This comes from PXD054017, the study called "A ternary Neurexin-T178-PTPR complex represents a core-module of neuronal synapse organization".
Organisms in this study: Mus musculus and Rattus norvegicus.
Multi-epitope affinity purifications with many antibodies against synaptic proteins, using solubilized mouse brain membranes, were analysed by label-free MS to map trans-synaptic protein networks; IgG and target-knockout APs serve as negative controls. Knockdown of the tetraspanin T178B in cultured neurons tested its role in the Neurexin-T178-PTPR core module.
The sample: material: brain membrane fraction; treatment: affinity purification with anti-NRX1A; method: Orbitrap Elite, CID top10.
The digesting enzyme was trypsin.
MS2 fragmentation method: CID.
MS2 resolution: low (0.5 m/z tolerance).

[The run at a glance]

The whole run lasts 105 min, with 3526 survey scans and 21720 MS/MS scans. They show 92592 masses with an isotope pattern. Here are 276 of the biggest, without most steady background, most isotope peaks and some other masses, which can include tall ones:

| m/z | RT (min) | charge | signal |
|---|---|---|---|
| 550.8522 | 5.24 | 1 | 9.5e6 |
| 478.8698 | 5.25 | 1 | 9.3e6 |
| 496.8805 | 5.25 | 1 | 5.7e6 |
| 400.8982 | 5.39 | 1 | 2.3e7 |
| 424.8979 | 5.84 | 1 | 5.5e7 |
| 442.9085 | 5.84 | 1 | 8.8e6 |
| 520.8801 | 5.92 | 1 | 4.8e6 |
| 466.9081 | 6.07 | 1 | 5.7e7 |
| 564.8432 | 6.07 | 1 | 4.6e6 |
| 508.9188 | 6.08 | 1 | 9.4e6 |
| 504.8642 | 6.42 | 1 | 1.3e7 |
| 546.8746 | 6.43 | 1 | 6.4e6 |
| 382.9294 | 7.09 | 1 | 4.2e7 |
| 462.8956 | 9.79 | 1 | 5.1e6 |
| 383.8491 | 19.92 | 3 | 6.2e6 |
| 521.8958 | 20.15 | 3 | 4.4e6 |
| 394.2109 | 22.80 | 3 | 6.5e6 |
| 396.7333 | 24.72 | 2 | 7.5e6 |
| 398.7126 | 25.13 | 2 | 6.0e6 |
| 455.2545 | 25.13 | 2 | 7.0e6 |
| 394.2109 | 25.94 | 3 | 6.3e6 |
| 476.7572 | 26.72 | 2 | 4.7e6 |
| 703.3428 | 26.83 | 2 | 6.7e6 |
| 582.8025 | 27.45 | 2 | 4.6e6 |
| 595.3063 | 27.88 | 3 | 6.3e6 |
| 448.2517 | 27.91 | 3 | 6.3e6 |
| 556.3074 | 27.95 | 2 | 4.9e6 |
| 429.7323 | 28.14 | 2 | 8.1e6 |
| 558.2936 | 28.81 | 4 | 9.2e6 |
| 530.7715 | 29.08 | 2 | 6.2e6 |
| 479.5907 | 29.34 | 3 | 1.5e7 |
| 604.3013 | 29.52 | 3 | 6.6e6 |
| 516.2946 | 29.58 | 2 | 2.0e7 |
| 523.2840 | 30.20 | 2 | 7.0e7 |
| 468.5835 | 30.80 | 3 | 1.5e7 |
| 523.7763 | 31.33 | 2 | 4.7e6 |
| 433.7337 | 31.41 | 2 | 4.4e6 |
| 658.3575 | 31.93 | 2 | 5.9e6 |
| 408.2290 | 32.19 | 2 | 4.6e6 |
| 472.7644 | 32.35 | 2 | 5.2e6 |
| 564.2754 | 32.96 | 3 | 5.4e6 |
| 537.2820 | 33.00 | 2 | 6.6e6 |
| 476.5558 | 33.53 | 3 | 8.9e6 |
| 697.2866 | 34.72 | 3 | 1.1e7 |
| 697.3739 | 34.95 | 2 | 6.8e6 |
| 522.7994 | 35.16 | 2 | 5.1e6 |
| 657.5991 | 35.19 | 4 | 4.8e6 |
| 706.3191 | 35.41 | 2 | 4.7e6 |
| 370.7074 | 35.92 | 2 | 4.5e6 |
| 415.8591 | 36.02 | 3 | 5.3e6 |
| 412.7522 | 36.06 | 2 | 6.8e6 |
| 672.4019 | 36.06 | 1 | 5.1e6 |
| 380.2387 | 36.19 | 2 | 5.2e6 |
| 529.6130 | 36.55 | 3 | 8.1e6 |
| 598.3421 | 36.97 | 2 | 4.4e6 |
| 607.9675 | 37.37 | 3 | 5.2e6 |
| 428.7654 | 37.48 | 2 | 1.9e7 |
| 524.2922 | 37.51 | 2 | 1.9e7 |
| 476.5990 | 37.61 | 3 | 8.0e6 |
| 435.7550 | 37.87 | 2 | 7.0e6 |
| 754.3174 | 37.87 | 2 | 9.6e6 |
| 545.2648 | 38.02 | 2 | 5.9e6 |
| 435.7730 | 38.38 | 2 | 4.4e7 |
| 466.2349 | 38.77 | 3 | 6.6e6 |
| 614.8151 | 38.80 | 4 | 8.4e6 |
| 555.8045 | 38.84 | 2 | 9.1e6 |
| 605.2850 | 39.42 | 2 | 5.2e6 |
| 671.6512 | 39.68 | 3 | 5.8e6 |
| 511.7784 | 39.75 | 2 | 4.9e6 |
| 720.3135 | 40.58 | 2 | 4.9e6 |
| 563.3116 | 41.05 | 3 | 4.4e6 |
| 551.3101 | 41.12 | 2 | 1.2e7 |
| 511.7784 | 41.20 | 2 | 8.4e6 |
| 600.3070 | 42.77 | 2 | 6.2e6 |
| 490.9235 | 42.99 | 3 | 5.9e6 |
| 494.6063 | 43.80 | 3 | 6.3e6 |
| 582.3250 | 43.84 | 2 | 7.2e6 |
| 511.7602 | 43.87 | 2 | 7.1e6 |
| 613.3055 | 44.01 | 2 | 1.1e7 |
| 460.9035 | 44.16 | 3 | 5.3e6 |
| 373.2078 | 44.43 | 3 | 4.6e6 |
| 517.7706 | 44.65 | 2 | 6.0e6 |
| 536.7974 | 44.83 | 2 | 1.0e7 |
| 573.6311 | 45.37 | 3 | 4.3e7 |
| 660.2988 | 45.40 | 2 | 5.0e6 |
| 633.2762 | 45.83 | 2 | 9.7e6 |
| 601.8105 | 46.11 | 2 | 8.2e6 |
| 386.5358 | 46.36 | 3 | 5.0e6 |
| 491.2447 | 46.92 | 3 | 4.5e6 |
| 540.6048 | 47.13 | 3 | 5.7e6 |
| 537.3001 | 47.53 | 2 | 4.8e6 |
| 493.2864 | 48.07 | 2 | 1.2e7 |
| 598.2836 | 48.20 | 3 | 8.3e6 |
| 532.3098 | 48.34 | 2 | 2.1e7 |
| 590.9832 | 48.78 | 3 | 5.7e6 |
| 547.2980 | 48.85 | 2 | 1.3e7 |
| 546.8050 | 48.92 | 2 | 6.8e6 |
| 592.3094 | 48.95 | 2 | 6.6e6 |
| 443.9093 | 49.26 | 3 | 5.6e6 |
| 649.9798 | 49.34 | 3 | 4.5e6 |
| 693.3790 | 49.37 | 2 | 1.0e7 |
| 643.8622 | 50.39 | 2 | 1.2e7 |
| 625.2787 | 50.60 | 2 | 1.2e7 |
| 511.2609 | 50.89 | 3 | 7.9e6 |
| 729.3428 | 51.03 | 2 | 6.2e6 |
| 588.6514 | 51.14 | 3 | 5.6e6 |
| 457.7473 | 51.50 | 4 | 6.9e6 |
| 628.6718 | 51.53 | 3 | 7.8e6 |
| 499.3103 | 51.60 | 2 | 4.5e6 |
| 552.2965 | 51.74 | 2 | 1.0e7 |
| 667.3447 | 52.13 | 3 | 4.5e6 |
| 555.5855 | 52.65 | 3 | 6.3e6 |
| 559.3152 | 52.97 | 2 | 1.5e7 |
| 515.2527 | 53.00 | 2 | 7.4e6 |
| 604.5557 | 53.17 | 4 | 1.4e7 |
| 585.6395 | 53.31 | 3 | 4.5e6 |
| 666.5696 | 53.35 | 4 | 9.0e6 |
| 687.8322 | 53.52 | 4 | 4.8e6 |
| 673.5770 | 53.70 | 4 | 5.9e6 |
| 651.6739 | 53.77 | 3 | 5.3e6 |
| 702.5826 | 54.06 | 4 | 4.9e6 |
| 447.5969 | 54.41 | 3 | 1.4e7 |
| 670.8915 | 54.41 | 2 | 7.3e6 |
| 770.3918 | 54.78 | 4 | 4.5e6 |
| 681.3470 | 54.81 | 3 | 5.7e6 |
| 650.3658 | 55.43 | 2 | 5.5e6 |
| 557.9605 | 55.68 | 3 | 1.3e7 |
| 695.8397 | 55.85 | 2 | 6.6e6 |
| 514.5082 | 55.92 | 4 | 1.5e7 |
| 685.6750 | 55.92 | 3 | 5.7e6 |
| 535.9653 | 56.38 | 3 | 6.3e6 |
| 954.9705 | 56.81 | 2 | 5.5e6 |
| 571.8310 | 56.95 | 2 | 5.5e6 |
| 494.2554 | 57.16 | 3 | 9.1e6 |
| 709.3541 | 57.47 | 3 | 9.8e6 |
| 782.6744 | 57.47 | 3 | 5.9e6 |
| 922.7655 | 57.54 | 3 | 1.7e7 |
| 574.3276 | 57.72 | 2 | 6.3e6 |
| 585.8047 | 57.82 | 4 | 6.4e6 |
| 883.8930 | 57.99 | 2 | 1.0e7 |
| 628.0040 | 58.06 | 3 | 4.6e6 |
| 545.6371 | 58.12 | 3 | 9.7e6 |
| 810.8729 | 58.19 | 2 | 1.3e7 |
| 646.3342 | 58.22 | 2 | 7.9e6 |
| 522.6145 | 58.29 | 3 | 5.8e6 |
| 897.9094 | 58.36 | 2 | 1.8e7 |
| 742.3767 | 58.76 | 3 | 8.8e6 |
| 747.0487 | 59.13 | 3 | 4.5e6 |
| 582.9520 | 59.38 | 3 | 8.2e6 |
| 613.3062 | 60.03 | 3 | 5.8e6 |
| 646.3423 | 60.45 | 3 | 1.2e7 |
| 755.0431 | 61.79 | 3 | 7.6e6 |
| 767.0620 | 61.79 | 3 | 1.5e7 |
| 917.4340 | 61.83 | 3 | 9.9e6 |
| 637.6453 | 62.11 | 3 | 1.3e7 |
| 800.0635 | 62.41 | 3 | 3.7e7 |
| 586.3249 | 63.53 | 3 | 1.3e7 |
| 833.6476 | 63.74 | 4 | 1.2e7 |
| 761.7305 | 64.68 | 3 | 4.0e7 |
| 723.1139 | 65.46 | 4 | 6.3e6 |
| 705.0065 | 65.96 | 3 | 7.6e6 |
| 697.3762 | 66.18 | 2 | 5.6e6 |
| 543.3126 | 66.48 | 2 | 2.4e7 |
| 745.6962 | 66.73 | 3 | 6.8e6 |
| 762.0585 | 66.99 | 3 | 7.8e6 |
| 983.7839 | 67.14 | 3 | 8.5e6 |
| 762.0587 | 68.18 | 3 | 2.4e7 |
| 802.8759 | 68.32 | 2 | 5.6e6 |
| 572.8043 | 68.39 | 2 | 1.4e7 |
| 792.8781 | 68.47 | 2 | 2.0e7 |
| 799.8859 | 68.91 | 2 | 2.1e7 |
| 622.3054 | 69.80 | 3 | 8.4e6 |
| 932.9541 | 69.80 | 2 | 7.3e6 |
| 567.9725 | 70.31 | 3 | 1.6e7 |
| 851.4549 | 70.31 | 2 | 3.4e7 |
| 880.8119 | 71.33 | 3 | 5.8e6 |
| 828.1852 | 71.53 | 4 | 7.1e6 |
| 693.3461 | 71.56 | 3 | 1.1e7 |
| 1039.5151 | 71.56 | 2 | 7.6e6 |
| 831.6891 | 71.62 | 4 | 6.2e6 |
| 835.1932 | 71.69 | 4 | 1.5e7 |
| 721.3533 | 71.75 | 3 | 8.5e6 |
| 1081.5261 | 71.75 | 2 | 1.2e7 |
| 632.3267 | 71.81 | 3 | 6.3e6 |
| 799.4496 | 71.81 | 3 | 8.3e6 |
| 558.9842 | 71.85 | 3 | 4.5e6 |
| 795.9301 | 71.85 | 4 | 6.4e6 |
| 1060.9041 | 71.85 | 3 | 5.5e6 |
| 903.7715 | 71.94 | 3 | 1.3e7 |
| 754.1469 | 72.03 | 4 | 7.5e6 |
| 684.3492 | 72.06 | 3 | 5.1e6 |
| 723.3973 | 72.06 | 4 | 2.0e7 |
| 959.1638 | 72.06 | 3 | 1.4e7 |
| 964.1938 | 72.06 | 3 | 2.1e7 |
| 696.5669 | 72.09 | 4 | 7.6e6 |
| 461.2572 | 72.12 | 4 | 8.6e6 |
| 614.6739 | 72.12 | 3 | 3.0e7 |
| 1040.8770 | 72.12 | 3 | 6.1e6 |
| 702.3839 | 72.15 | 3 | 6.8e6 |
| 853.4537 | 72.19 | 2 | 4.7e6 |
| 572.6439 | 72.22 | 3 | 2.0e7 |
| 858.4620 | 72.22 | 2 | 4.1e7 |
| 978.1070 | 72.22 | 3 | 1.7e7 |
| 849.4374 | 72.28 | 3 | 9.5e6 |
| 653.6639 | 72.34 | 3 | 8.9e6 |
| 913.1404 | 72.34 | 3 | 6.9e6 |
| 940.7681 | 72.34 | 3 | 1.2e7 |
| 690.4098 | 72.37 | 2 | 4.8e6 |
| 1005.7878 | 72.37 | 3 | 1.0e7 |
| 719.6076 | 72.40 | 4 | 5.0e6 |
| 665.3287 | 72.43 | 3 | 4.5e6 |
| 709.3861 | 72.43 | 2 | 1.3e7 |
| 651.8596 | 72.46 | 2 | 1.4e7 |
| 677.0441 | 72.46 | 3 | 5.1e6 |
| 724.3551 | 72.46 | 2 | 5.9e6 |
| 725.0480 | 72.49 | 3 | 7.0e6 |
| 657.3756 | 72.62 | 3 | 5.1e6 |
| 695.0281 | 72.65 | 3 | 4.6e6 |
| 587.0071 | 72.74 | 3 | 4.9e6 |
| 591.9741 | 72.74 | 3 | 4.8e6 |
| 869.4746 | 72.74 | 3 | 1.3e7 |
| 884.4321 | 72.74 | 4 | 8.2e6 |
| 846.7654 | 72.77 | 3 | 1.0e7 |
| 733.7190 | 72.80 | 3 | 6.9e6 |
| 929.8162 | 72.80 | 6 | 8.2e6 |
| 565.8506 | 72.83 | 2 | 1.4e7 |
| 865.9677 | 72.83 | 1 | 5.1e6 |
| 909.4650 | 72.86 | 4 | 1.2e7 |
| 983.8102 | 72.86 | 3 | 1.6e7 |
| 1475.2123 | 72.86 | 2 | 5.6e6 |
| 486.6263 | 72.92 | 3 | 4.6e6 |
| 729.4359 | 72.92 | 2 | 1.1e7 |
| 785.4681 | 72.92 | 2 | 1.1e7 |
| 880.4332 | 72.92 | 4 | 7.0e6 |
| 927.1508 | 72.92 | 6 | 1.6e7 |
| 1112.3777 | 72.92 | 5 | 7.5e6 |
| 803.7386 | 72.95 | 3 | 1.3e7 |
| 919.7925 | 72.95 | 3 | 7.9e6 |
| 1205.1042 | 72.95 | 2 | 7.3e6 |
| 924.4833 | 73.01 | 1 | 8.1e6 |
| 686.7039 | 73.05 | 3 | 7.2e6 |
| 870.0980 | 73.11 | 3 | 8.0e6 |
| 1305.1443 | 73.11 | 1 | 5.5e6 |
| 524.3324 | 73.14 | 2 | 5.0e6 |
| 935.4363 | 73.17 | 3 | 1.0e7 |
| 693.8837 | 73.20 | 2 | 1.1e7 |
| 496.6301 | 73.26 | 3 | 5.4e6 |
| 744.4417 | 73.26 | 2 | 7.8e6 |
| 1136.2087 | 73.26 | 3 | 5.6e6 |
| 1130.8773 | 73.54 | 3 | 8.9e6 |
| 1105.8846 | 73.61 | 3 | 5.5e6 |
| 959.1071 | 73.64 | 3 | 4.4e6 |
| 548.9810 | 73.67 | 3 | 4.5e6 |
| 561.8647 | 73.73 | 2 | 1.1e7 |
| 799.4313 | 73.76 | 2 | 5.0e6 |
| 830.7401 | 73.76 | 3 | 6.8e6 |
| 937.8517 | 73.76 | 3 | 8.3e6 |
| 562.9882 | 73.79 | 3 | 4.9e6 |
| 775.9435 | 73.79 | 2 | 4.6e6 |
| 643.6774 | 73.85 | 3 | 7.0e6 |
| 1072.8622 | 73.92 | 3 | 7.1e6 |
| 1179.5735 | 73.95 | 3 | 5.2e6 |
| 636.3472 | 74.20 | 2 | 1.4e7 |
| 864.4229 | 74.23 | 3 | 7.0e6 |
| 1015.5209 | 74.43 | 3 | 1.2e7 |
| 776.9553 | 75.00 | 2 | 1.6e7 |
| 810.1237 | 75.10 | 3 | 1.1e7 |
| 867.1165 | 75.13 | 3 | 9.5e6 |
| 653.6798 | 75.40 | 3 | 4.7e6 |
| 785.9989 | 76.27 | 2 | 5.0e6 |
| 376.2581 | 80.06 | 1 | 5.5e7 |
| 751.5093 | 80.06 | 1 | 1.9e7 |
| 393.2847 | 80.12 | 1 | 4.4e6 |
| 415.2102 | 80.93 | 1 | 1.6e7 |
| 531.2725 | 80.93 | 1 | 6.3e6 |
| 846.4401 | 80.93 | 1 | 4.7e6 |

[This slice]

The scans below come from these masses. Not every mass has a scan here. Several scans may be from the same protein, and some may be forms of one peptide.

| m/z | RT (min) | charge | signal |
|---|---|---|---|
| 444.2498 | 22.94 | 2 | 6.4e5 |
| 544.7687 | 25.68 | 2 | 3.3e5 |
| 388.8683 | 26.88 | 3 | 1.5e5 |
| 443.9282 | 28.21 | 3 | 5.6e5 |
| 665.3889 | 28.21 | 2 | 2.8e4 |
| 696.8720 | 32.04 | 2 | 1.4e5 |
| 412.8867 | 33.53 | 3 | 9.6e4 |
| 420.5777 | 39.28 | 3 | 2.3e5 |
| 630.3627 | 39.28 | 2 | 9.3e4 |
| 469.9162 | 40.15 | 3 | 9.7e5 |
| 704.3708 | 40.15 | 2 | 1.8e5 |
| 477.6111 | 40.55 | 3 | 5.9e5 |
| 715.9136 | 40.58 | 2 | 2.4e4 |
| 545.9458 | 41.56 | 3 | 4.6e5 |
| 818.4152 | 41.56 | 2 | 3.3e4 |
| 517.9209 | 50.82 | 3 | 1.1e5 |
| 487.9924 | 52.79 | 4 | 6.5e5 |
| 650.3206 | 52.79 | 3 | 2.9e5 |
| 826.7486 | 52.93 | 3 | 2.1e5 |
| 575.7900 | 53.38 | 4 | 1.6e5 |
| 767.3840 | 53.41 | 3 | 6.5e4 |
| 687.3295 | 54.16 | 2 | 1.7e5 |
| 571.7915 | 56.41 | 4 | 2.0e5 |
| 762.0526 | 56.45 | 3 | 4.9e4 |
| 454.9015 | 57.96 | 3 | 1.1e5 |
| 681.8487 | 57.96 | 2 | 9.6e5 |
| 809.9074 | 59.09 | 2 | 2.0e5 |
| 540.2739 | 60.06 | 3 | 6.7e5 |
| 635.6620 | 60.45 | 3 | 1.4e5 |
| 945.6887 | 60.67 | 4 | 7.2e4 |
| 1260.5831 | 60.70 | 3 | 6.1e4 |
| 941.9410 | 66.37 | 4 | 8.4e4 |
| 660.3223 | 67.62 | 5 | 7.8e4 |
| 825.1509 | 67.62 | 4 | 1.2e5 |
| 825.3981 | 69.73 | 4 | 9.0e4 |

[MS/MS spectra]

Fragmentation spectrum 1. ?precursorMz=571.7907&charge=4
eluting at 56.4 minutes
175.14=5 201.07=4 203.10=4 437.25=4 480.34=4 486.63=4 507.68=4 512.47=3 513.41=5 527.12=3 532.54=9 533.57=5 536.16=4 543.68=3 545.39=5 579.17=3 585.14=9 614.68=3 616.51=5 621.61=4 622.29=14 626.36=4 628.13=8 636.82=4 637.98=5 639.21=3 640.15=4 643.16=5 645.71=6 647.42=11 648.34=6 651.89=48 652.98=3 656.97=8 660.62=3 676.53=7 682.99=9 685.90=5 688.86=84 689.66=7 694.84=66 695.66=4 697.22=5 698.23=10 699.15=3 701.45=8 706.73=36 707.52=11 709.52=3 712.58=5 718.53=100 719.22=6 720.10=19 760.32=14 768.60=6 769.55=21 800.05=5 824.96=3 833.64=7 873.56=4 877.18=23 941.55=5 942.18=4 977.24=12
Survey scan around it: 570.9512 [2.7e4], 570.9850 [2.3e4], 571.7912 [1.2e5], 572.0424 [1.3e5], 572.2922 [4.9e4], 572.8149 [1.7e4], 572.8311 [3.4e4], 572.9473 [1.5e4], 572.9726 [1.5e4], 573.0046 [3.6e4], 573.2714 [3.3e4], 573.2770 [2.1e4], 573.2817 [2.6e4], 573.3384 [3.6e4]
Proposed peptide: MAEAESQVSHLEVILDQKEK
Certainty: almost certain
Marked peaks: 175.14 = a2; 532.54 = y4; 585.14 = y15 3+; 628.13 = y16 3+; 647.42 = y5; 648.34 = y5 M+1; 651.89 = y17 3+; 656.97 = b12 2+; 676.53 = y11 2+; 694.84 = y18 3+; 706.73 = b13 2+; 718.53 = y19 3+; 720.10 = y12 2+; 769.55 = y13 2+; 833.64 = y14 2+; 873.56 = y7; 877.18 = b16 2+ or y15 2+; 977.24 = y17 2+

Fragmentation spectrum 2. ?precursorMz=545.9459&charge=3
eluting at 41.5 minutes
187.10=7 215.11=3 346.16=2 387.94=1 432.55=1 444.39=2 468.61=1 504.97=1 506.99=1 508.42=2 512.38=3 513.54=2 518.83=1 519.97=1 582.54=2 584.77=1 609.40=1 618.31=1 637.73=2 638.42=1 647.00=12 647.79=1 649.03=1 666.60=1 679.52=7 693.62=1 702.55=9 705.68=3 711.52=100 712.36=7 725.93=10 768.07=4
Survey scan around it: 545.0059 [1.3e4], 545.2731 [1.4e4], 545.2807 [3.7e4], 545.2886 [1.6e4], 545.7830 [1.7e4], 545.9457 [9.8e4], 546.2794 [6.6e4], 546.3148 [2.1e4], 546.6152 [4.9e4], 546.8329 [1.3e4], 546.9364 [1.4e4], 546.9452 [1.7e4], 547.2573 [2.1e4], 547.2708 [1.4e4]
Proposed peptide: TLEEM(+15.99)ELRIETQK
Certainty: almost certain
Marked peaks: 187.10 = a2; 215.11 = b2; 444.39 = y7 2+; 512.38 = y12 3+; 582.54 = y9 2+; 647.00 = y10 2+; 702.55 = y11-H2O 2+; 711.52 = y11 2+; 768.07 = y12 2+

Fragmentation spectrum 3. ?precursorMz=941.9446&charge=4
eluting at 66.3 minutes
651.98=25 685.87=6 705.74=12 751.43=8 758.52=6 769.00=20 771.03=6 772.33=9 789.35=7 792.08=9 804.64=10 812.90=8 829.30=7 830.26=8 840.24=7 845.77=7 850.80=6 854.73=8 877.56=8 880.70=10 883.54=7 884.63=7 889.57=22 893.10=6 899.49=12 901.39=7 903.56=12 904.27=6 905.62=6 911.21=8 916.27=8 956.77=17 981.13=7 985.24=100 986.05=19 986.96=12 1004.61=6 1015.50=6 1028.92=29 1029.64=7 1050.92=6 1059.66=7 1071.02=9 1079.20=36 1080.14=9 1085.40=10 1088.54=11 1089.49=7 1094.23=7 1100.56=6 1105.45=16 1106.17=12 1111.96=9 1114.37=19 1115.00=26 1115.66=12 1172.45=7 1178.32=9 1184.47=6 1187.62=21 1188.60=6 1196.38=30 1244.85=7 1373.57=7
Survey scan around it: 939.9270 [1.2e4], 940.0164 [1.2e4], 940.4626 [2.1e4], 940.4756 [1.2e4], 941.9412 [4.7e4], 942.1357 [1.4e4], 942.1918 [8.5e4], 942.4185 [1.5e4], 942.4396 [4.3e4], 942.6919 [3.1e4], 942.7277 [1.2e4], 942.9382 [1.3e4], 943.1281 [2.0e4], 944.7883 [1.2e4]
Proposed peptide: TLSMENIQSLNAAYATSGPM(+15.99)YLSDHEGVASTTYPK with an M+1 precursor
Certainty: highly likely
Marked peaks: 772.33 = b7-NH3; 789.35 = b7; 889.57 = b17-H2O 2+ or a8; 899.49 = b8-H2O; 956.77 = y17 2+; 985.24 = y18 2+; 1004.61 = b9; 1028.92 = y19 2+; 1079.20 = y20 2+; 1100.56 = b10-NH3; 1115.00 = y21 2+; 1196.38 = y22 2+

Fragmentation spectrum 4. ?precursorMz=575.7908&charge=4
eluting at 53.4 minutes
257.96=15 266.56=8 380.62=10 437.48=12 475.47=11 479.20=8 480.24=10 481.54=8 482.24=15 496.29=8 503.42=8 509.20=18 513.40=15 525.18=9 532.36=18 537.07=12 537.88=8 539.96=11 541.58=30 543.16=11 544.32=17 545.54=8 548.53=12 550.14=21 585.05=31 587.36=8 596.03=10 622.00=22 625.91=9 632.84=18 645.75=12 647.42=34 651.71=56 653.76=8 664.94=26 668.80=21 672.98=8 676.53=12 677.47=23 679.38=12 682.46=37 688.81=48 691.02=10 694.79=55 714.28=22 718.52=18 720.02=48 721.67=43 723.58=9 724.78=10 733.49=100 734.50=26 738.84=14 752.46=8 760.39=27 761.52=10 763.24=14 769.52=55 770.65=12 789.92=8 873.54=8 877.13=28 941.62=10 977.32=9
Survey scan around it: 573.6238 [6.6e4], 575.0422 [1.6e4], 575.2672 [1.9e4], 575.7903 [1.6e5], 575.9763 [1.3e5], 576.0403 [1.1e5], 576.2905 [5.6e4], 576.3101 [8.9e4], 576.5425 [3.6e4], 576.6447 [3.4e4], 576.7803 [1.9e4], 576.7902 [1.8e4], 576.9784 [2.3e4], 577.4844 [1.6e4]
Compared with scan 1, the neutral mass is about 16.00 Da heavier. Recurring here: that scan's y7, y11 2+, y12 2+, y13 2+, y15 3+, y17 2+, y17 3+ and y18 3+. Moved by the same mass, divided by the ion's charge: scan 1's b12 2+ to 664.94, b13 2+ to 714.28.
Proposed peptide: M(+15.99)AEAESQVSHLEVILDQKEK
Certainty: almost certain
Marked peaks: 266.56 = y4 2+; 437.48 = y7 2+; 532.36 = y4; 585.05 = y15 3+; 647.42 = y5; 651.71 = y17 3+; 664.94 = b12 2+; 676.53 = y11 2+; 694.79 = y18 3+; 714.28 = b13 2+; 720.02 = y12 2+; 760.39 = y6; 761.52 = y6 M+1; 763.24 = b7; 769.52 = y13 2+; 873.54 = y7; 877.13 = y15 2+; 941.62 = y16 2+; 977.32 = y17 2+

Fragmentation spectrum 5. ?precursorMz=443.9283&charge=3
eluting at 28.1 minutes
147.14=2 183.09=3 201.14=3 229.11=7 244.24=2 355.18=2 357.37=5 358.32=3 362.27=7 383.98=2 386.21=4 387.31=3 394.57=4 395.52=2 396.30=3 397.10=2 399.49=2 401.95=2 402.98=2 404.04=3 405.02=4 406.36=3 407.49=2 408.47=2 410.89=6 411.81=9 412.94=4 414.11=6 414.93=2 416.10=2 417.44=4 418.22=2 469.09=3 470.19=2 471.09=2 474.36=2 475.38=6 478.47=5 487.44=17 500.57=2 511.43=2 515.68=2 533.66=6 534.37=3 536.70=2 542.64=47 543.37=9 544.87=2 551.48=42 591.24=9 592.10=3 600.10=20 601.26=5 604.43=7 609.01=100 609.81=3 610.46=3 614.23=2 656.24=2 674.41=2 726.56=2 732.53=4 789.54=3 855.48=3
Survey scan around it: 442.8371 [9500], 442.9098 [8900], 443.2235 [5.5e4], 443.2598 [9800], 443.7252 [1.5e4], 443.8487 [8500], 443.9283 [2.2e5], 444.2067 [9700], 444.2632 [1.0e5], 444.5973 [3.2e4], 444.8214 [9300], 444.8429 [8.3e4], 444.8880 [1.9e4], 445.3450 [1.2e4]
Proposed peptide: IDQLKQELSKK
Certainty: almost certain
Marked peaks: 201.14 = a2; 229.11 = b2; 357.37 = b3; 362.27 = y3; 475.38 = y4; 487.44 = y8 2+; 542.64 = y9-H2O 2+; 551.48 = y9 2+; 600.10 = y10-H2O 2+; 604.43 = y5; 609.01 = y10 2+; 732.53 = y6; 855.48 = b7

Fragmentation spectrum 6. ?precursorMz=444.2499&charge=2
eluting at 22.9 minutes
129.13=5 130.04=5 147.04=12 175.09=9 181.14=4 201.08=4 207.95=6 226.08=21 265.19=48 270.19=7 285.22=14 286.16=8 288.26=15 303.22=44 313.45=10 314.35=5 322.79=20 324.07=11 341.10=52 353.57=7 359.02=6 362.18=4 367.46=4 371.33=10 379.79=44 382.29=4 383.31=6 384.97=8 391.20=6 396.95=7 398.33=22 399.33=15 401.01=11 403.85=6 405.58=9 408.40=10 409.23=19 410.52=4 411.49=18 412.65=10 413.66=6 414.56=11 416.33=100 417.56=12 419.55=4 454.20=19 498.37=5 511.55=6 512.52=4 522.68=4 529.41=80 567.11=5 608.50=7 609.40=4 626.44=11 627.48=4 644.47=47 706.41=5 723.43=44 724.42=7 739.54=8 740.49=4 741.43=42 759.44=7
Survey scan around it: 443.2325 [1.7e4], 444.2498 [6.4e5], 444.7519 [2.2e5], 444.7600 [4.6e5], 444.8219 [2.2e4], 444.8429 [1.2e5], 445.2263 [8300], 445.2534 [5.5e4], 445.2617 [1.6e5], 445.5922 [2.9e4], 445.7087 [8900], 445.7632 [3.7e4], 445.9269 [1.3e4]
Proposed peptide: ENDLLRK
Certainty: almost certain
Marked peaks: 129.13 = y1-H2O; 130.04 = y1-NH3; 147.04 = y1; 226.08 = b2-H2O; 265.19 = y4 2+; 285.22 = y2-H2O; 303.22 = y2; 322.79 = y5 2+; 341.10 = b3-H2O; 379.79 = y6 2+; 398.33 = y3-H2O; 416.33 = y3; 454.20 = b4-H2O; 529.41 = y4; 626.44 = y5-H2O; 644.47 = y5; 723.43 = b6-H2O; 741.43 = b6

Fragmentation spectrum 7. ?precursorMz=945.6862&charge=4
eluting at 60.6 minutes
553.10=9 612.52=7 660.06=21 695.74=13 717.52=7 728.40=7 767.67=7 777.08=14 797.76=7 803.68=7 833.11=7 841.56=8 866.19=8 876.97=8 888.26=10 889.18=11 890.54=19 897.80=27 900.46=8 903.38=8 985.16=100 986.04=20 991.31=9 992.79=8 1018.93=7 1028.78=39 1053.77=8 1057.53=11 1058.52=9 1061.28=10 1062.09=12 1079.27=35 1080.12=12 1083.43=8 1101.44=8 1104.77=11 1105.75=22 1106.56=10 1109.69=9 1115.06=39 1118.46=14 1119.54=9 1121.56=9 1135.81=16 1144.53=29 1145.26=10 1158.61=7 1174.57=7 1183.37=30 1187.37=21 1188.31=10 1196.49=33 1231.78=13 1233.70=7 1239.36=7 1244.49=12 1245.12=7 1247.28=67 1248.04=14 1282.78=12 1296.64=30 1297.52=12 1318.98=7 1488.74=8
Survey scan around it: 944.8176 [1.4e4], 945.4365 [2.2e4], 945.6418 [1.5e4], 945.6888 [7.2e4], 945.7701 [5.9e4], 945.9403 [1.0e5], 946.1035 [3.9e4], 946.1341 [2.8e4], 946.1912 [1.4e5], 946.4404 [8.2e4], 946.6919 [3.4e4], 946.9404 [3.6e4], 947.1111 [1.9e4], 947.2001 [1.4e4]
Proposed peptide: TLSM(+15.99)ENIQSLNAAYATSGPM(+15.99)YLSDHEGVASTTYPK
Certainty: highly likely
Marked peaks: 797.76 = y22 3+; 985.16 = y18 2+; 992.79 = y28 3+; 1028.78 = y19 2+; 1079.27 = y20 2+; 1196.49 = y22 2+; 1231.78 = y23 2+

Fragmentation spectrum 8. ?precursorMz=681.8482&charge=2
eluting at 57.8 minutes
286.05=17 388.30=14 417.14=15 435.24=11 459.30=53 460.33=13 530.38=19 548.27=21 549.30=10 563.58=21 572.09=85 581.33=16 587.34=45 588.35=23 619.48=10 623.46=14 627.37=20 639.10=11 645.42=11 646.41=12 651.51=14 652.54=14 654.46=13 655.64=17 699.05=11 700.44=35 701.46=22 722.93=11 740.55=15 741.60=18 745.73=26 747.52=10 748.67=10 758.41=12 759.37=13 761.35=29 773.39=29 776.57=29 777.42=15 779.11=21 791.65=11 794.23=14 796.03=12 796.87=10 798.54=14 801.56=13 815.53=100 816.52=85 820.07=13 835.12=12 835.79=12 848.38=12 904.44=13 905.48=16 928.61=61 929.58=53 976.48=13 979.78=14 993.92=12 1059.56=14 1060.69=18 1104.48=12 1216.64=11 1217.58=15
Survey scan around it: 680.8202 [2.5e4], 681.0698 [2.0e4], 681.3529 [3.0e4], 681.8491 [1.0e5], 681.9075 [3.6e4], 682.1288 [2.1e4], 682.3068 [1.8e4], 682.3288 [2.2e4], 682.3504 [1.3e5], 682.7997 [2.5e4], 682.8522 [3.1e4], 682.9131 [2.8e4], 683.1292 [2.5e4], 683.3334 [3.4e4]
Proposed peptide: DSTMLDLQAQLK
Certainty: almost certain
Marked peaks: 286.05 = b3-H2O; 388.30 = y3; 417.14 = b4-H2O; 435.24 = b4; 459.30 = y4; 460.33 = y4 M+1; 530.38 = y9 2+ or b5-H2O; 548.27 = b5; 572.09 = y10-H2O 2+; 587.34 = y5; 588.35 = y5 M+1; 700.44 = y6; 758.41 = b7-H2O; 815.53 = y7; 904.44 = b8; 928.61 = y8; 1059.56 = y9; 1216.64 = b11

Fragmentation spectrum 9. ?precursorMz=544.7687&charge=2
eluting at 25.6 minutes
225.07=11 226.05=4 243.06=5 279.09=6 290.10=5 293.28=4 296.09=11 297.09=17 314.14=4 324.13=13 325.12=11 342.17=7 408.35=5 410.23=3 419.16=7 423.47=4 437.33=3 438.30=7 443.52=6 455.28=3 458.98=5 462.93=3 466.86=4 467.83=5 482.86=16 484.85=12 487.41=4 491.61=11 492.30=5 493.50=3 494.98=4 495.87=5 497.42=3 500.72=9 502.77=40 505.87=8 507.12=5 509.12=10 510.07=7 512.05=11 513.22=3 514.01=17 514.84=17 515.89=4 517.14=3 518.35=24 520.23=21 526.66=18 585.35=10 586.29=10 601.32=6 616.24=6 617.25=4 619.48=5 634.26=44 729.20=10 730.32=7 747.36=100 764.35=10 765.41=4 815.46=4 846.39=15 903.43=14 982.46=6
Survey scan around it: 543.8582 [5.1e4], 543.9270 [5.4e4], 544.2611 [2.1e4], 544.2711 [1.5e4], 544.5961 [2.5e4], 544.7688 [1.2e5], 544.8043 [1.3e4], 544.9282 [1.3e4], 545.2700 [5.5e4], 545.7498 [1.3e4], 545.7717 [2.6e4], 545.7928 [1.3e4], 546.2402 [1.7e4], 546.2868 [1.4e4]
Proposed peptide: ANGVLNTEDR
Certainty: almost certain
Marked peaks: 225.07 = b3-H2O; 243.06 = b3; 290.10 = y2; 314.14 = a4; 324.13 = b4-H2O; 342.17 = b4; 419.16 = y3; 437.33 = b5-H2O; 438.30 = b5-NH3; 455.28 = b5; 520.23 = y4; 616.24 = y5-H2O; 634.26 = y5; 747.36 = y6; 846.39 = y7; 903.43 = y8

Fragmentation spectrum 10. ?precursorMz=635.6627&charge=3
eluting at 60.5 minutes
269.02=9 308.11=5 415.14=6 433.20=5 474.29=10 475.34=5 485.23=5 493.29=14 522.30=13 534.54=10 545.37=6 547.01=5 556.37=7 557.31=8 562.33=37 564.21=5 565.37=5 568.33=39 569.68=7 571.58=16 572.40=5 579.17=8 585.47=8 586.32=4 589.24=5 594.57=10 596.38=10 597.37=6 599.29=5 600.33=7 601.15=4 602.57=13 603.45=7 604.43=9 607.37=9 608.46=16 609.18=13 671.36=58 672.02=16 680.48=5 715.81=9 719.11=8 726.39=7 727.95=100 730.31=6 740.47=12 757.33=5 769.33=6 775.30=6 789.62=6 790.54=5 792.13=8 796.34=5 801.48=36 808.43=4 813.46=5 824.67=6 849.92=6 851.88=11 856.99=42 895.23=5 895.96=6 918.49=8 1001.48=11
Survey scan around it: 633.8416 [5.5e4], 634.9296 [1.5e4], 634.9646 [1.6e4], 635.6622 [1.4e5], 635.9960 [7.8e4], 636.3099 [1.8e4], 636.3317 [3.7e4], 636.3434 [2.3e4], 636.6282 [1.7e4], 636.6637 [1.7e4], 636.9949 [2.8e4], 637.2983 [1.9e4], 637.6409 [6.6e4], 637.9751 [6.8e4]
Proposed peptide: DSTM(+15.99)LDLQAQLKELQR
Certainty: almost certain
Marked peaks: 433.20 = b4-H2O; 493.29 = y8 2+; 545.37 = y4; 557.31 = y9 2+; 564.21 = b5; 568.33 = y14 3+; 671.36 = y11 2+; 719.11 = y12-H2O 2+; 727.95 = y12 2+; 801.48 = y13 2+; 851.88 = y14 2+; 856.99 = b15-H2O 2+

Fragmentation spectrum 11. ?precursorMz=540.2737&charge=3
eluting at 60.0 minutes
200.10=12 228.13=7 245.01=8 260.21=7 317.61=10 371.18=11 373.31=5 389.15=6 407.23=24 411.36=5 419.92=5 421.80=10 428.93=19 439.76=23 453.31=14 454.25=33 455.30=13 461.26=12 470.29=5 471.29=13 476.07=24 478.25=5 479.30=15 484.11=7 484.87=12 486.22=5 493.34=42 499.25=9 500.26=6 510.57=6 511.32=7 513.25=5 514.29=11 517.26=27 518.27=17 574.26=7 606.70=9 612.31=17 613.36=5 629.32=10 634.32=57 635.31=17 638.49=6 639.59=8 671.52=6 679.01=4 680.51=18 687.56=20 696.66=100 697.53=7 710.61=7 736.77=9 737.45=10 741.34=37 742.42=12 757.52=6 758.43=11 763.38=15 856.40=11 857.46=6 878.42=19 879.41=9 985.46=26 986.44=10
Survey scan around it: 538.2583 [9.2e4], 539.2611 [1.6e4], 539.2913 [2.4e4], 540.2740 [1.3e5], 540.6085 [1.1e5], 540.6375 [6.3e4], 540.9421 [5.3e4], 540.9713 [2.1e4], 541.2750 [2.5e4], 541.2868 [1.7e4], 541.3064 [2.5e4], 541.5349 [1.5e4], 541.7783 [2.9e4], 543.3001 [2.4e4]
Proposed peptide: NIRDLEDEVQM(+15.99)LK
Certainty: almost certain
Marked peaks: 200.10 = a2; 228.13 = b2; 260.21 = y2; 371.18 = b6 2+; 373.31 = y6-H2O 2+; 389.15 = y3-H2O; 407.23 = y3; 428.93 = b7 2+; 439.76 = y7 2+; 471.29 = a4; 493.34 = b8 2+; 499.25 = b4; 517.26 = y4-H2O; 606.70 = b10 2+; 612.31 = b5; 613.36 = b5 M+1; 634.32 = y5; 635.31 = y5 M+1; 680.51 = b11 2+; 696.66 = y11 2+; 736.77 = b12 2+; 741.34 = b6; 742.42 = b6 M+1; 763.38 = y6; 856.40 = b7; 857.46 = b7 M+1; 878.42 = y7; 879.41 = y7 M+1; 985.46 = b8; 986.44 = b8 M+1

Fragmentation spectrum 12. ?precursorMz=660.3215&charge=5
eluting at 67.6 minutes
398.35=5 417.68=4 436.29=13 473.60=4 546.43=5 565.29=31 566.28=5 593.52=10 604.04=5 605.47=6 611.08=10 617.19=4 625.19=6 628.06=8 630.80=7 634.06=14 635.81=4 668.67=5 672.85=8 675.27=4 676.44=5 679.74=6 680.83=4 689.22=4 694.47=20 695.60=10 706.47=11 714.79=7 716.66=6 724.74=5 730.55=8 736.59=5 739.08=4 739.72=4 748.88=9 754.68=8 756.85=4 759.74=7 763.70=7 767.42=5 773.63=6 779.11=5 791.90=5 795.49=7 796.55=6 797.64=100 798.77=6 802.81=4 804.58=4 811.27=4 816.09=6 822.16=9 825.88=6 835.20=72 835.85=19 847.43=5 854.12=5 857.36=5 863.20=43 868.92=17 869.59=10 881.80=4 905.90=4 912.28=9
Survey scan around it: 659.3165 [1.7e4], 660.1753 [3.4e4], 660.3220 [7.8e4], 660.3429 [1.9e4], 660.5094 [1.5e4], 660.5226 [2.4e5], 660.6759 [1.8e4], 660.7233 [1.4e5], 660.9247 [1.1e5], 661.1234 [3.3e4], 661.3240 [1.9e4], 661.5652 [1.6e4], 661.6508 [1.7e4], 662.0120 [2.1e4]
Proposed peptide: DLNHLLQQESGNRGAEHFTIELTEENFR
Certainty: almost certain
Marked peaks: 436.29 = y3; 565.29 = y4; 566.28 = y4 M+1; 593.52 = b5; 676.44 = y5-H2O; 694.47 = y5; 695.60 = y5 M+1; 706.47 = b6; 795.49 = y6; 797.64 = b21 3+; 822.16 = y21 3+; 835.20 = b22 3+

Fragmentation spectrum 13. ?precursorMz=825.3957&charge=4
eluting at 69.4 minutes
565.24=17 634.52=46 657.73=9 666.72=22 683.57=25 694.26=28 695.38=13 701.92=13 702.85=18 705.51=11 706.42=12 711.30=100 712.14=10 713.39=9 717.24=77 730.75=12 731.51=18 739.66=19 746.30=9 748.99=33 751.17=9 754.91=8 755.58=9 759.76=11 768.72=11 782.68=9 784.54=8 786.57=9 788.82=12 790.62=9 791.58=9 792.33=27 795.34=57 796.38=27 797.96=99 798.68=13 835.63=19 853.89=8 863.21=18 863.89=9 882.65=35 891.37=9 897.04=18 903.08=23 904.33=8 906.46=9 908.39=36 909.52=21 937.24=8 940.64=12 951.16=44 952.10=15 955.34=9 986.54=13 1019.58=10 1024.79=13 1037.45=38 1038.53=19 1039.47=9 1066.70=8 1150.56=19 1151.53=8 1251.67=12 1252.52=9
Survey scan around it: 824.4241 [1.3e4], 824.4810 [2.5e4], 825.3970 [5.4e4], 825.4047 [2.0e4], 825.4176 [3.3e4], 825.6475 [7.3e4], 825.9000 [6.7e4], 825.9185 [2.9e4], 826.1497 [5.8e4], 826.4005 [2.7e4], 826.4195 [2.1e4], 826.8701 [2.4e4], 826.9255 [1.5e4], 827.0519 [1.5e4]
Proposed peptide: DLNHLLQ(+0.98)QESGNRGAEHFTIELTEENFR
Certainty: less likely
Runners-up: DLNHLLQQESGN(+0.98)RGAEHFTIELTEENFR [less likely]; DLNHLLQQESGNR(+0.98)GAEHFTIELTEENFR [less likely]; DLN(+0.98)HLLQQESGNRGAEHFTIELTEENFR [less likely]
The site of the modification is ambiguous.
Marked peaks for the leading candidate: 565.24 = y4; 634.52 = b17 3+; 694.26 = y5; 695.38 = y5 M+1; 706.42 = b6; 717.24 = b19 3+; 754.91 = b20 3+; 795.34 = y6; 796.38 = y6 M+1; 797.96 = b21 3+; 882.65 = b16 2+; 891.37 = y7-NH3; 897.04 = y15 2+; 908.39 = y7; 909.52 = y7 M+1; 951.16 = b17 2+; 1037.45 = y8; 1038.53 = y8 M+1; 1150.56 = y9; 1151.53 = y9 M+1; 1251.67 = y10; 1252.52 = y10 M+1

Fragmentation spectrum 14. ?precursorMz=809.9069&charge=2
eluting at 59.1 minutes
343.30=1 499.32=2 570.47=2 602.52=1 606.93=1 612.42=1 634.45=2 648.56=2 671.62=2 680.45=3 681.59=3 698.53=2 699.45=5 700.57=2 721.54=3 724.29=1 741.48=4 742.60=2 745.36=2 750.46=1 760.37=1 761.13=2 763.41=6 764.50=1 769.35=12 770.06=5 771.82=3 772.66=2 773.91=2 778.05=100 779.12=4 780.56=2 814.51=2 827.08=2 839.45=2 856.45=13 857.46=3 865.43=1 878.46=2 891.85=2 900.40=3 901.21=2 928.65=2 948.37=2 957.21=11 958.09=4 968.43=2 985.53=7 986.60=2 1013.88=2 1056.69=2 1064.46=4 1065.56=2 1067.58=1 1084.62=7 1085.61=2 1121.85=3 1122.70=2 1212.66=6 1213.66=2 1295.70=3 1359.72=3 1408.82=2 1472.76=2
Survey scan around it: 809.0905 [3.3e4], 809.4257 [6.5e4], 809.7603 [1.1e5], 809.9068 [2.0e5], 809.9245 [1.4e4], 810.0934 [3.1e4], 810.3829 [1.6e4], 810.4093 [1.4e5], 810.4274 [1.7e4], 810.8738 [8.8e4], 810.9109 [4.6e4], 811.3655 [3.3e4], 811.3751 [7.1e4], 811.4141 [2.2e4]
The same neutral mass as scan 11, at another charge. The peaks in common include scan 11's b6, b7, b8, b11 2+, y5, y6 and y7.
Proposed peptide: NIRDLEDEVQM(+15.99)LK
Certainty: almost certain
Marked peaks: 634.45 = y5; 680.45 = b11 2+; 741.48 = b6; 742.60 = b6 M+1; 763.41 = y6; 764.50 = y6 M+1; 856.45 = b7; 857.46 = b7 M+1; 878.46 = y7; 968.43 = b8-NH3; 985.53 = b8; 986.60 = b8 M+1; 1056.69 = a9; 1084.62 = b9; 1085.61 = b9 M+1; 1212.66 = b10; 1213.66 = b10 M+1; 1359.72 = b11

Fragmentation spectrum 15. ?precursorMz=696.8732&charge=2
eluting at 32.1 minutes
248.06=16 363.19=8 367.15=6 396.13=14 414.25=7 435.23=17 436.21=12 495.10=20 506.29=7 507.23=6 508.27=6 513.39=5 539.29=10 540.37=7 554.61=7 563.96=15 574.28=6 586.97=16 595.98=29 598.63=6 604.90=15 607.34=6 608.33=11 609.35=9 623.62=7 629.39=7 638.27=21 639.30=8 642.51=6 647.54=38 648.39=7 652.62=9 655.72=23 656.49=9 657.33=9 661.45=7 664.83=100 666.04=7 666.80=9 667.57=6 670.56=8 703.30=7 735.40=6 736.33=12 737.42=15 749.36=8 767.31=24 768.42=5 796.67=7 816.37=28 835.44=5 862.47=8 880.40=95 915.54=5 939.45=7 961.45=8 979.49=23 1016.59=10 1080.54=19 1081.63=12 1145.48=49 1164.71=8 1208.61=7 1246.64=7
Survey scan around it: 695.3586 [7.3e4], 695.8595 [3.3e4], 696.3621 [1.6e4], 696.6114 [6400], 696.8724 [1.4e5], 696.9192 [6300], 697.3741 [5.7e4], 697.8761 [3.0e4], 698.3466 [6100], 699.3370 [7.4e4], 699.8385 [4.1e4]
Proposed peptide: ALQTVIEM(+15.99)KDTK
Certainty: almost certain
Marked peaks: 248.06 = y2; 363.19 = y3; 396.13 = b4-H2O; 414.25 = b4; 495.10 = b5-H2O; 513.39 = b5; 595.98 = y10-H2O 2+; 604.90 = y10 2+; 608.33 = b6-H2O; 638.27 = y5; 639.30 = y5 M+1; 661.45 = y11 2+; 737.42 = b7-H2O; 749.36 = y6-H2O; 767.31 = y6; 768.42 = y6 M+1; 862.47 = y7-H2O; 880.40 = y7; 961.45 = y8-H2O; 979.49 = y8; 1080.54 = y9; 1081.63 = y9 M+1; 1145.48 = b10; 1208.61 = y10; 1246.64 = b11

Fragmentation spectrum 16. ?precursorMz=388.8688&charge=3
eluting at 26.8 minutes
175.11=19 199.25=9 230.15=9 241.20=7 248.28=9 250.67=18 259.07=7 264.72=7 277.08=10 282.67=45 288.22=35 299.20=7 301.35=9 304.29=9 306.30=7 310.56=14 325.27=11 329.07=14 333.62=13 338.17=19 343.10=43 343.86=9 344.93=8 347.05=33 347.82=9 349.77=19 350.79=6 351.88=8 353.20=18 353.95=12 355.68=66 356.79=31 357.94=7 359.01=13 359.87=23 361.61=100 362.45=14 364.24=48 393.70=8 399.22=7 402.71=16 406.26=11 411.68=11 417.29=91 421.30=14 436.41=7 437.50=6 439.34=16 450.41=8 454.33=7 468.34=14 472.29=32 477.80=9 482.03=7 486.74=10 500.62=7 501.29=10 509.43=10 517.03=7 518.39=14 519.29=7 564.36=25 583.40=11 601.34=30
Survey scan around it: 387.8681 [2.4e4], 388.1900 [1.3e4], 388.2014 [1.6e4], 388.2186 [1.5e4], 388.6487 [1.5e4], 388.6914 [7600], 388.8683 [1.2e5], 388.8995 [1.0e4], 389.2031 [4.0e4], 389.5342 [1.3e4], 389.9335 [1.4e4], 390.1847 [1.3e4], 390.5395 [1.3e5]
Proposed peptide: KTLEEM(+15.99)ELR
Certainty: almost certain
Marked peaks: 175.11 = y1; 230.15 = b2; 282.67 = y4 2+; 288.22 = y2; 301.35 = b5 2+; 325.27 = b3-H2O; 343.10 = b3; 347.05 = y5 2+; 399.22 = y3-H2O; 411.68 = y6 2+; 417.29 = y3; 439.34 = b7 2+; 454.33 = b4-H2O; 468.34 = y7 2+; 472.29 = b4; 564.36 = y4; 601.34 = b5

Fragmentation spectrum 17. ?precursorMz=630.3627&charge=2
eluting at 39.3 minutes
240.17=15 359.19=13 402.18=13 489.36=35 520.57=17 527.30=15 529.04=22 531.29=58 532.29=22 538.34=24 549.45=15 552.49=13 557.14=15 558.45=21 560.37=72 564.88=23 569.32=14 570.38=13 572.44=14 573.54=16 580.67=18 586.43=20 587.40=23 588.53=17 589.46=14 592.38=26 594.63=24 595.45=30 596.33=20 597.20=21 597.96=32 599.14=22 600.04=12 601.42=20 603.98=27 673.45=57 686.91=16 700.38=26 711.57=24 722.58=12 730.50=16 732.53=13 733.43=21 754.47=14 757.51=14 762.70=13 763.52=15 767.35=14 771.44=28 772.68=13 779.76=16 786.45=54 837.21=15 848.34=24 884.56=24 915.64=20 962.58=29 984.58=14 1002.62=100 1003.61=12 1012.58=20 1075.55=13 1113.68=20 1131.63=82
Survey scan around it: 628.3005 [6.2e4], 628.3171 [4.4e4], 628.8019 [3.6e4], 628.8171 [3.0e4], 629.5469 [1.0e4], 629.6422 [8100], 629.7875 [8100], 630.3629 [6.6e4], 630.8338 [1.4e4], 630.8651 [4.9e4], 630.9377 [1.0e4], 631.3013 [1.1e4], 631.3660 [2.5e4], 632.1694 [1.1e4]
Proposed peptide: KESELLALQTK
Certainty: almost certain
Marked peaks: 240.17 = b2-H2O; 359.19 = y3-NH3; 489.36 = y4; 560.37 = y5; 569.32 = b5-H2O; 587.40 = b5; 673.45 = y6; 700.38 = b6; 754.47 = b7-NH3; 771.44 = b7; 786.45 = y7; 884.56 = b8; 915.64 = y8; 984.58 = y9-H2O or a9; 1002.62 = y9; 1003.61 = y9 M+1; 1012.58 = b9; 1113.68 = b10; 1131.63 = y10

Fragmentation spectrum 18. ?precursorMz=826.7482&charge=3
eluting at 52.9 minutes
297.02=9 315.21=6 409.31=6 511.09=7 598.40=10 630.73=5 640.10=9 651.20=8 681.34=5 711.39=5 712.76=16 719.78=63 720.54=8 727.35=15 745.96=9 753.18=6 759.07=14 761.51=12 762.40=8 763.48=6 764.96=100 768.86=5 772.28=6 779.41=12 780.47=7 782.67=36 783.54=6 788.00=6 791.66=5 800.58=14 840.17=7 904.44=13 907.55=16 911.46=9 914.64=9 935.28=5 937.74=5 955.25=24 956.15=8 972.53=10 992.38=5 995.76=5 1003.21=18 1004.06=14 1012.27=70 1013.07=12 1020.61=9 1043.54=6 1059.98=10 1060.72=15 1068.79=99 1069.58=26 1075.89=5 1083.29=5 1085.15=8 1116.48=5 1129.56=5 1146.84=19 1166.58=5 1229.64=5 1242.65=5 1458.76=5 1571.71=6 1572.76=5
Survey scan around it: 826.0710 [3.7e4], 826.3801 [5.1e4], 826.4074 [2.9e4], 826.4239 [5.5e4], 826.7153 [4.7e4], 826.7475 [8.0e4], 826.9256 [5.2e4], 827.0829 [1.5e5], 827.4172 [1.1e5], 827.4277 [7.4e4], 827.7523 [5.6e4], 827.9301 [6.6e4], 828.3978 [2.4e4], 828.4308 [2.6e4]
Proposed peptide: AN(+0.98)GVLNTEDREEEIKQIEVYK
Certainty: more likely than not
Runners-up: ANGVLN(+0.98)TEDREEEIKQIEVYK [less likely]
The site of the modification is ambiguous.
Marked peaks for the leading candidate: 315.21 = a4; 409.31 = y3; 511.09 = y8 2+; 640.10 = y10 2+; 651.20 = y5; 712.76 = y17 3+; 745.96 = y18 3+; 761.51 = y6-H2O; 764.96 = y19 3+; 779.41 = y6; 780.47 = y6 M+1; 782.67 = y12 2+; 800.58 = b8; 840.17 = y13 2+; 904.44 = y14 2+; 907.55 = y7; 914.64 = b16 2+; 955.25 = y15 2+; 1003.21 = y16-H2O 2+; 1012.27 = y16 2+; 1020.61 = y8; 1068.79 = y17 2+; 1085.15 = b19 2+; 1146.84 = y19 2+; 1166.58 = b20 2+; 1458.76 = b13; 1571.71 = b14; 1572.76 = b14 M+1

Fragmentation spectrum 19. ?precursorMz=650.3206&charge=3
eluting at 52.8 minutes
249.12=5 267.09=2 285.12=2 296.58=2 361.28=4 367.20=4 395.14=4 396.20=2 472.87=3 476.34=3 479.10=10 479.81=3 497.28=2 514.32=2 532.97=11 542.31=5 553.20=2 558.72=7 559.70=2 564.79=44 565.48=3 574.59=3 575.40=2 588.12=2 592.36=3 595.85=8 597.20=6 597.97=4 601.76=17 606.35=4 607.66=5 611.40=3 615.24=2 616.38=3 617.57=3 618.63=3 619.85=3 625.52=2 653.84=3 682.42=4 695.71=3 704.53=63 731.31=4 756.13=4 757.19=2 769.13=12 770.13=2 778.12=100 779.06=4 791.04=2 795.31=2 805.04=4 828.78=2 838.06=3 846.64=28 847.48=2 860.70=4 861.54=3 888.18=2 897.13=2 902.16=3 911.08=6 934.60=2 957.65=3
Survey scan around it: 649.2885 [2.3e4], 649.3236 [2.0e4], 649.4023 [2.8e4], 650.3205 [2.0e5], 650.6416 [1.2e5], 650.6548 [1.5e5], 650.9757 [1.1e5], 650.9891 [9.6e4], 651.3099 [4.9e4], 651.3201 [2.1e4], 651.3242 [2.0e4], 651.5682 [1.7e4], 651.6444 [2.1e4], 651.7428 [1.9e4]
Proposed peptide: GAEHFTIELTEENFRR
Certainty: almost certain
Marked peaks: 395.14 = b4; 532.97 = y8 2+; 542.31 = b5; 564.79 = y13 3+; 592.36 = y4; 601.76 = y14-H2O 3+; 653.84 = y10 2+; 704.53 = y11 2+; 769.13 = y12-H2O 2+; 778.12 = y12 2+; 846.64 = y13 2+; 911.08 = y14 2+

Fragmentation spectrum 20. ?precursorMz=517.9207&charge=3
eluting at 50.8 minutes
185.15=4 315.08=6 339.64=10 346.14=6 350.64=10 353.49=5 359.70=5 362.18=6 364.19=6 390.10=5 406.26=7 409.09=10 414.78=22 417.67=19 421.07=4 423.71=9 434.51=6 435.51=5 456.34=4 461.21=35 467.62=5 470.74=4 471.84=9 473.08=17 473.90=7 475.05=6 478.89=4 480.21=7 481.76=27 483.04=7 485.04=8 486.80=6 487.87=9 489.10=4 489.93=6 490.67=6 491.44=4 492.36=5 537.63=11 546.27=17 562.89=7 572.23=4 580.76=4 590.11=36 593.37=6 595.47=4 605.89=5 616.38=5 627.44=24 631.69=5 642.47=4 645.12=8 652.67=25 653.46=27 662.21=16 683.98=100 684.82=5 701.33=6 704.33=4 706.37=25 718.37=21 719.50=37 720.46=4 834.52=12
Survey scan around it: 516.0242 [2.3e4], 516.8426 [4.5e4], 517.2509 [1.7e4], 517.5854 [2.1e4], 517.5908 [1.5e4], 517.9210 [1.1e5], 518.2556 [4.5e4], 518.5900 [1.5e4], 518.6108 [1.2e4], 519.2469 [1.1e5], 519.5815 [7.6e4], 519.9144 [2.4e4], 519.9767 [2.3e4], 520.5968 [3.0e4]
Proposed peptide: DLNHLLQQES(+27.99)GNR
Certainty: highly likely
Marked peaks: 346.14 = y3; 350.64 = y6-H2O 2+; 359.70 = y6 2+; 414.78 = y7-H2O 2+; 417.67 = b7 2+; 423.71 = y7 2+; 461.21 = y4; 481.76 = b8 2+; 546.27 = b9 2+; 572.23 = y5-H2O; 590.11 = y5; 593.37 = b5; 653.46 = y11-H2O 2+; 662.21 = y11 2+; 706.37 = b6; 718.37 = y6; 834.52 = b7

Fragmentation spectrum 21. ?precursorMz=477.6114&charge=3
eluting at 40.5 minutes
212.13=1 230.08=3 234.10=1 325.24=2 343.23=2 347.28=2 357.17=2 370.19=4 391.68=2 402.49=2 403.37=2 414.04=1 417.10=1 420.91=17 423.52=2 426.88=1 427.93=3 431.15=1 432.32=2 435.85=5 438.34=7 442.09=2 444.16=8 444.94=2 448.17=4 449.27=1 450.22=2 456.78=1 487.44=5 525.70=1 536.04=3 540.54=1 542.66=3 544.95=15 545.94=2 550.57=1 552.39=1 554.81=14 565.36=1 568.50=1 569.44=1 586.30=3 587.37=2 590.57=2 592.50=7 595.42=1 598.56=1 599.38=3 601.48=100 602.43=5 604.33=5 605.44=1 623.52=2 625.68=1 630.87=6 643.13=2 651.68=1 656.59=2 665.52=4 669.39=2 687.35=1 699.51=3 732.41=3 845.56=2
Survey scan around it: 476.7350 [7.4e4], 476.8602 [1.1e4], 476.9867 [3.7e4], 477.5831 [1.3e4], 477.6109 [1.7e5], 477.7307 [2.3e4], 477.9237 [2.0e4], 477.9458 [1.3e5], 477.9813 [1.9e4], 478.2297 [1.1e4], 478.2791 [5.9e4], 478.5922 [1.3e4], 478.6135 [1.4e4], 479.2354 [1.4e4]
Proposed peptide: TKIDQLKQELSK
Certainty: almost certain
Marked peaks: 343.23 = b3; 347.28 = y3; 444.16 = y11 3+; 487.44 = y8 2+; 544.95 = y9 2+; 599.38 = b10 2+; 601.48 = y10 2+; 604.33 = y5; 605.44 = y5 M+1; 665.52 = y11 2+; 699.51 = b6; 732.41 = y6

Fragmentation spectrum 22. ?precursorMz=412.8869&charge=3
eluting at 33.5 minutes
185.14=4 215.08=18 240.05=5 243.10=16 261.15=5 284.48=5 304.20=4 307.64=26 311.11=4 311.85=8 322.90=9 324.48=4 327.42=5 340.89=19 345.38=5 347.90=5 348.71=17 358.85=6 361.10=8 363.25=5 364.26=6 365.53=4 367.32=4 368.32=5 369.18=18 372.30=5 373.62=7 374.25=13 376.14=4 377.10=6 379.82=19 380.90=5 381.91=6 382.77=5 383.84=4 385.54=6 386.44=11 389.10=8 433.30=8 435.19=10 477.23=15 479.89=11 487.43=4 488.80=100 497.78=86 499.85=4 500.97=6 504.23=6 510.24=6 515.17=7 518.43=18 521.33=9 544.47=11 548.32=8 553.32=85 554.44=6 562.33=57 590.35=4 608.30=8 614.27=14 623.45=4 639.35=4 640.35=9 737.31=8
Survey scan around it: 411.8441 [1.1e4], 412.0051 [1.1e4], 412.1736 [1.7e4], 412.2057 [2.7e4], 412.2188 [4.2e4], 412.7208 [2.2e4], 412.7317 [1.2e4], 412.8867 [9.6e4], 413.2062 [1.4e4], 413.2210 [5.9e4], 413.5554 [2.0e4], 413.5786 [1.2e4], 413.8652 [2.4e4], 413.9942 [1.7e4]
Proposed peptide: LEEKESFLNK
Certainty: almost certain
Marked peaks: 215.08 = a2; 243.10 = b2; 369.18 = y6 2+; 372.30 = b3; 374.25 = y3; 433.30 = y7 2+; 479.89 = b8-H2O 2+; 488.80 = b8 2+; 497.78 = y8 2+; 521.33 = y4; 553.32 = y9-H2O 2+; 562.33 = y9 2+; 608.30 = y5; 737.31 = y6

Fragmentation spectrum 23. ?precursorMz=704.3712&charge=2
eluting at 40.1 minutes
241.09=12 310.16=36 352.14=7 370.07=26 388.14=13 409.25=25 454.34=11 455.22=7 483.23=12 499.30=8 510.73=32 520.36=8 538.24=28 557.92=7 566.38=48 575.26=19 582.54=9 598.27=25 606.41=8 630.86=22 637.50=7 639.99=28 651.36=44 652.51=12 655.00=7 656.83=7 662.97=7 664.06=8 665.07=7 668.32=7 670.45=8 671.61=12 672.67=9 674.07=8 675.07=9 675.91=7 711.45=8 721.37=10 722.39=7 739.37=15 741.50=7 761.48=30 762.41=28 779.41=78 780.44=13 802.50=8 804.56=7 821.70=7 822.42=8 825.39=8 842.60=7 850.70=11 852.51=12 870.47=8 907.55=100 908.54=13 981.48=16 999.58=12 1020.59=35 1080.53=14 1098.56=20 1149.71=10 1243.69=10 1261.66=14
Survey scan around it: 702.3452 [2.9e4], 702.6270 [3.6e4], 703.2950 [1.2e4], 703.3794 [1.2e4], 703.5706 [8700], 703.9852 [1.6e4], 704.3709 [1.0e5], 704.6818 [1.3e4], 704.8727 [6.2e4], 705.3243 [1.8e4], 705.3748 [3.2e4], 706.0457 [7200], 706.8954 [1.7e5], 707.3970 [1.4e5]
Proposed peptide: EEEIKQIEVYK
Certainty: almost certain
Marked peaks: 241.09 = b2-H2O; 310.16 = y2; 370.07 = b3-H2O; 388.14 = b3; 409.25 = y3; 454.34 = y7 2+; 483.23 = b4-H2O; 510.73 = y8 2+; 520.36 = y4-H2O; 538.24 = y4; 566.38 = y9-H2O 2+; 575.26 = y9 2+; 639.99 = y10 2+; 651.36 = y5; 652.51 = y5 M+1; 739.37 = b6-H2O; 779.41 = y6; 780.44 = y6 M+1; 852.51 = b7-H2O; 870.47 = b7; 907.55 = y7; 908.54 = y7 M+1; 981.48 = b8-H2O; 999.58 = b8; 1020.59 = y8; 1080.53 = b9-H2O; 1098.56 = b9; 1149.71 = y9; 1243.69 = b10-H2O; 1261.66 = b10

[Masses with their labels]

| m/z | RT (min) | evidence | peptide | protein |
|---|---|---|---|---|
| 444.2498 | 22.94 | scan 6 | ENDLLRK | Erc2 (or a close relative) |
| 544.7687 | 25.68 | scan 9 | ANGVLNTEDR | Erc2 |
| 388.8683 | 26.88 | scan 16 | KTLEEM(+15.99)ELR | Erc2 (or a close relative) |
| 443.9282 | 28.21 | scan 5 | IDQLKQELSKK | Erc2 |
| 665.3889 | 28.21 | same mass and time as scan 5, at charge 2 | IDQLKQELSKK | Erc2 |
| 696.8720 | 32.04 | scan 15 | ALQTVIEM(+15.99)KDTK | Erc2 |
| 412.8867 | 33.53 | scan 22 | LEEKESFLNK | Erc2 |
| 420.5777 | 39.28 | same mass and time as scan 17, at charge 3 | KESELLALQTK | Erc2 |
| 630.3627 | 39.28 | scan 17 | KESELLALQTK | Erc2 |
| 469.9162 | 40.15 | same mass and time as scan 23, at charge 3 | EEEIKQIEVYK | Erc2 |
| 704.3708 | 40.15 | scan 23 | EEEIKQIEVYK | Erc2 |
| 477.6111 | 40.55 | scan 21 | TKIDQLKQELSK | Erc2 |
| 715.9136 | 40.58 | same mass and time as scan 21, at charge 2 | TKIDQLKQELSK | Erc2 |
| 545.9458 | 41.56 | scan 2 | TLEEM(+15.99)ELRIETQK | Erc2 (or a close relative) |
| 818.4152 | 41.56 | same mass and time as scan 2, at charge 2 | TLEEM(+15.99)ELRIETQK | Erc2 (or a close relative) |
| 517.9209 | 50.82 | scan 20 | DLNHLLQQES(+27.99)GNR | Erc2 |
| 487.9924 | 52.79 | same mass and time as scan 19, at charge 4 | GAEHFTIELTEENFRR | Erc2 |
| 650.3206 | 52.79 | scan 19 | GAEHFTIELTEENFRR | Erc2 |
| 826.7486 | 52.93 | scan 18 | AN(+0.98)GVLNTEDREEEIKQIEVYK (site uncertain) | Erc2 |
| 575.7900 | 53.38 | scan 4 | M(+15.99)AEAESQVSHLEVILDQKEK | Erc2 |
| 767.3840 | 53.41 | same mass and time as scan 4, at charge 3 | M(+15.99)AEAESQVSHLEVILDQKEK | Erc2 |
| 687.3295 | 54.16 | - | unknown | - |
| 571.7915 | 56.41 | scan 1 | MAEAESQVSHLEVILDQKEK | Erc2 |
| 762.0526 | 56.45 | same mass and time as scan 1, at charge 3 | MAEAESQVSHLEVILDQKEK | Erc2 |
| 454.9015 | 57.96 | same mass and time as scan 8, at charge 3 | DSTMLDLQAQLK | Erc2 |
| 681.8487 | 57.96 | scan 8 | DSTMLDLQAQLK | Erc2 |
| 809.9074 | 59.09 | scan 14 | NIRDLEDEVQM(+15.99)LK | Erc2 |
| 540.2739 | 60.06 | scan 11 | NIRDLEDEVQM(+15.99)LK | Erc2 |
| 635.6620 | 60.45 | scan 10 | DSTM(+15.99)LDLQAQLKELQR | Erc2 |
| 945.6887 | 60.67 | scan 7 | TLSM(+15.99)ENIQSLNAAYATSGPM(+15.99)YLSDHEGVASTTYPK | Erc2 |
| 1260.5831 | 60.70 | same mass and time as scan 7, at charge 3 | TLSM(+15.99)ENIQSLNAAYATSGPM(+15.99)YLSDHEGVASTTYPK | Erc2 |
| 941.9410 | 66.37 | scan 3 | TLSMENIQSLNAAYATSGPM(+15.99)YLSDHEGVASTTYPK with an M+1 precursor | Erc2 |
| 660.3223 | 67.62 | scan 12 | DLNHLLQQESGNRGAEHFTIELTEENFR | Erc2 |
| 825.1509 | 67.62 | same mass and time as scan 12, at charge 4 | DLNHLLQQESGNRGAEHFTIELTEENFR | Erc2 |
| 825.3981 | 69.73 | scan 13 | DLNHLLQ(+0.98)QESGNRGAEHFTIELTEENFR (site uncertain) | Erc2 |

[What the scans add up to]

- Scans 1, 2, 3, 4, 5, 6, 7, 8, 9, 10, 11, 12, 13, 14, 15, 16, 17, 18, 19, 20, 21, 22 and 23: 19 peptides of ERC protein 2 (Erc2, Q6PH08). These scans cover residues 43-77, 144-166, 237-265, 282-295, 332-351, 375-386, 393-426, 434-456 and 499-508 of its 957 residues. 3 of the peptides could also come from a close relative.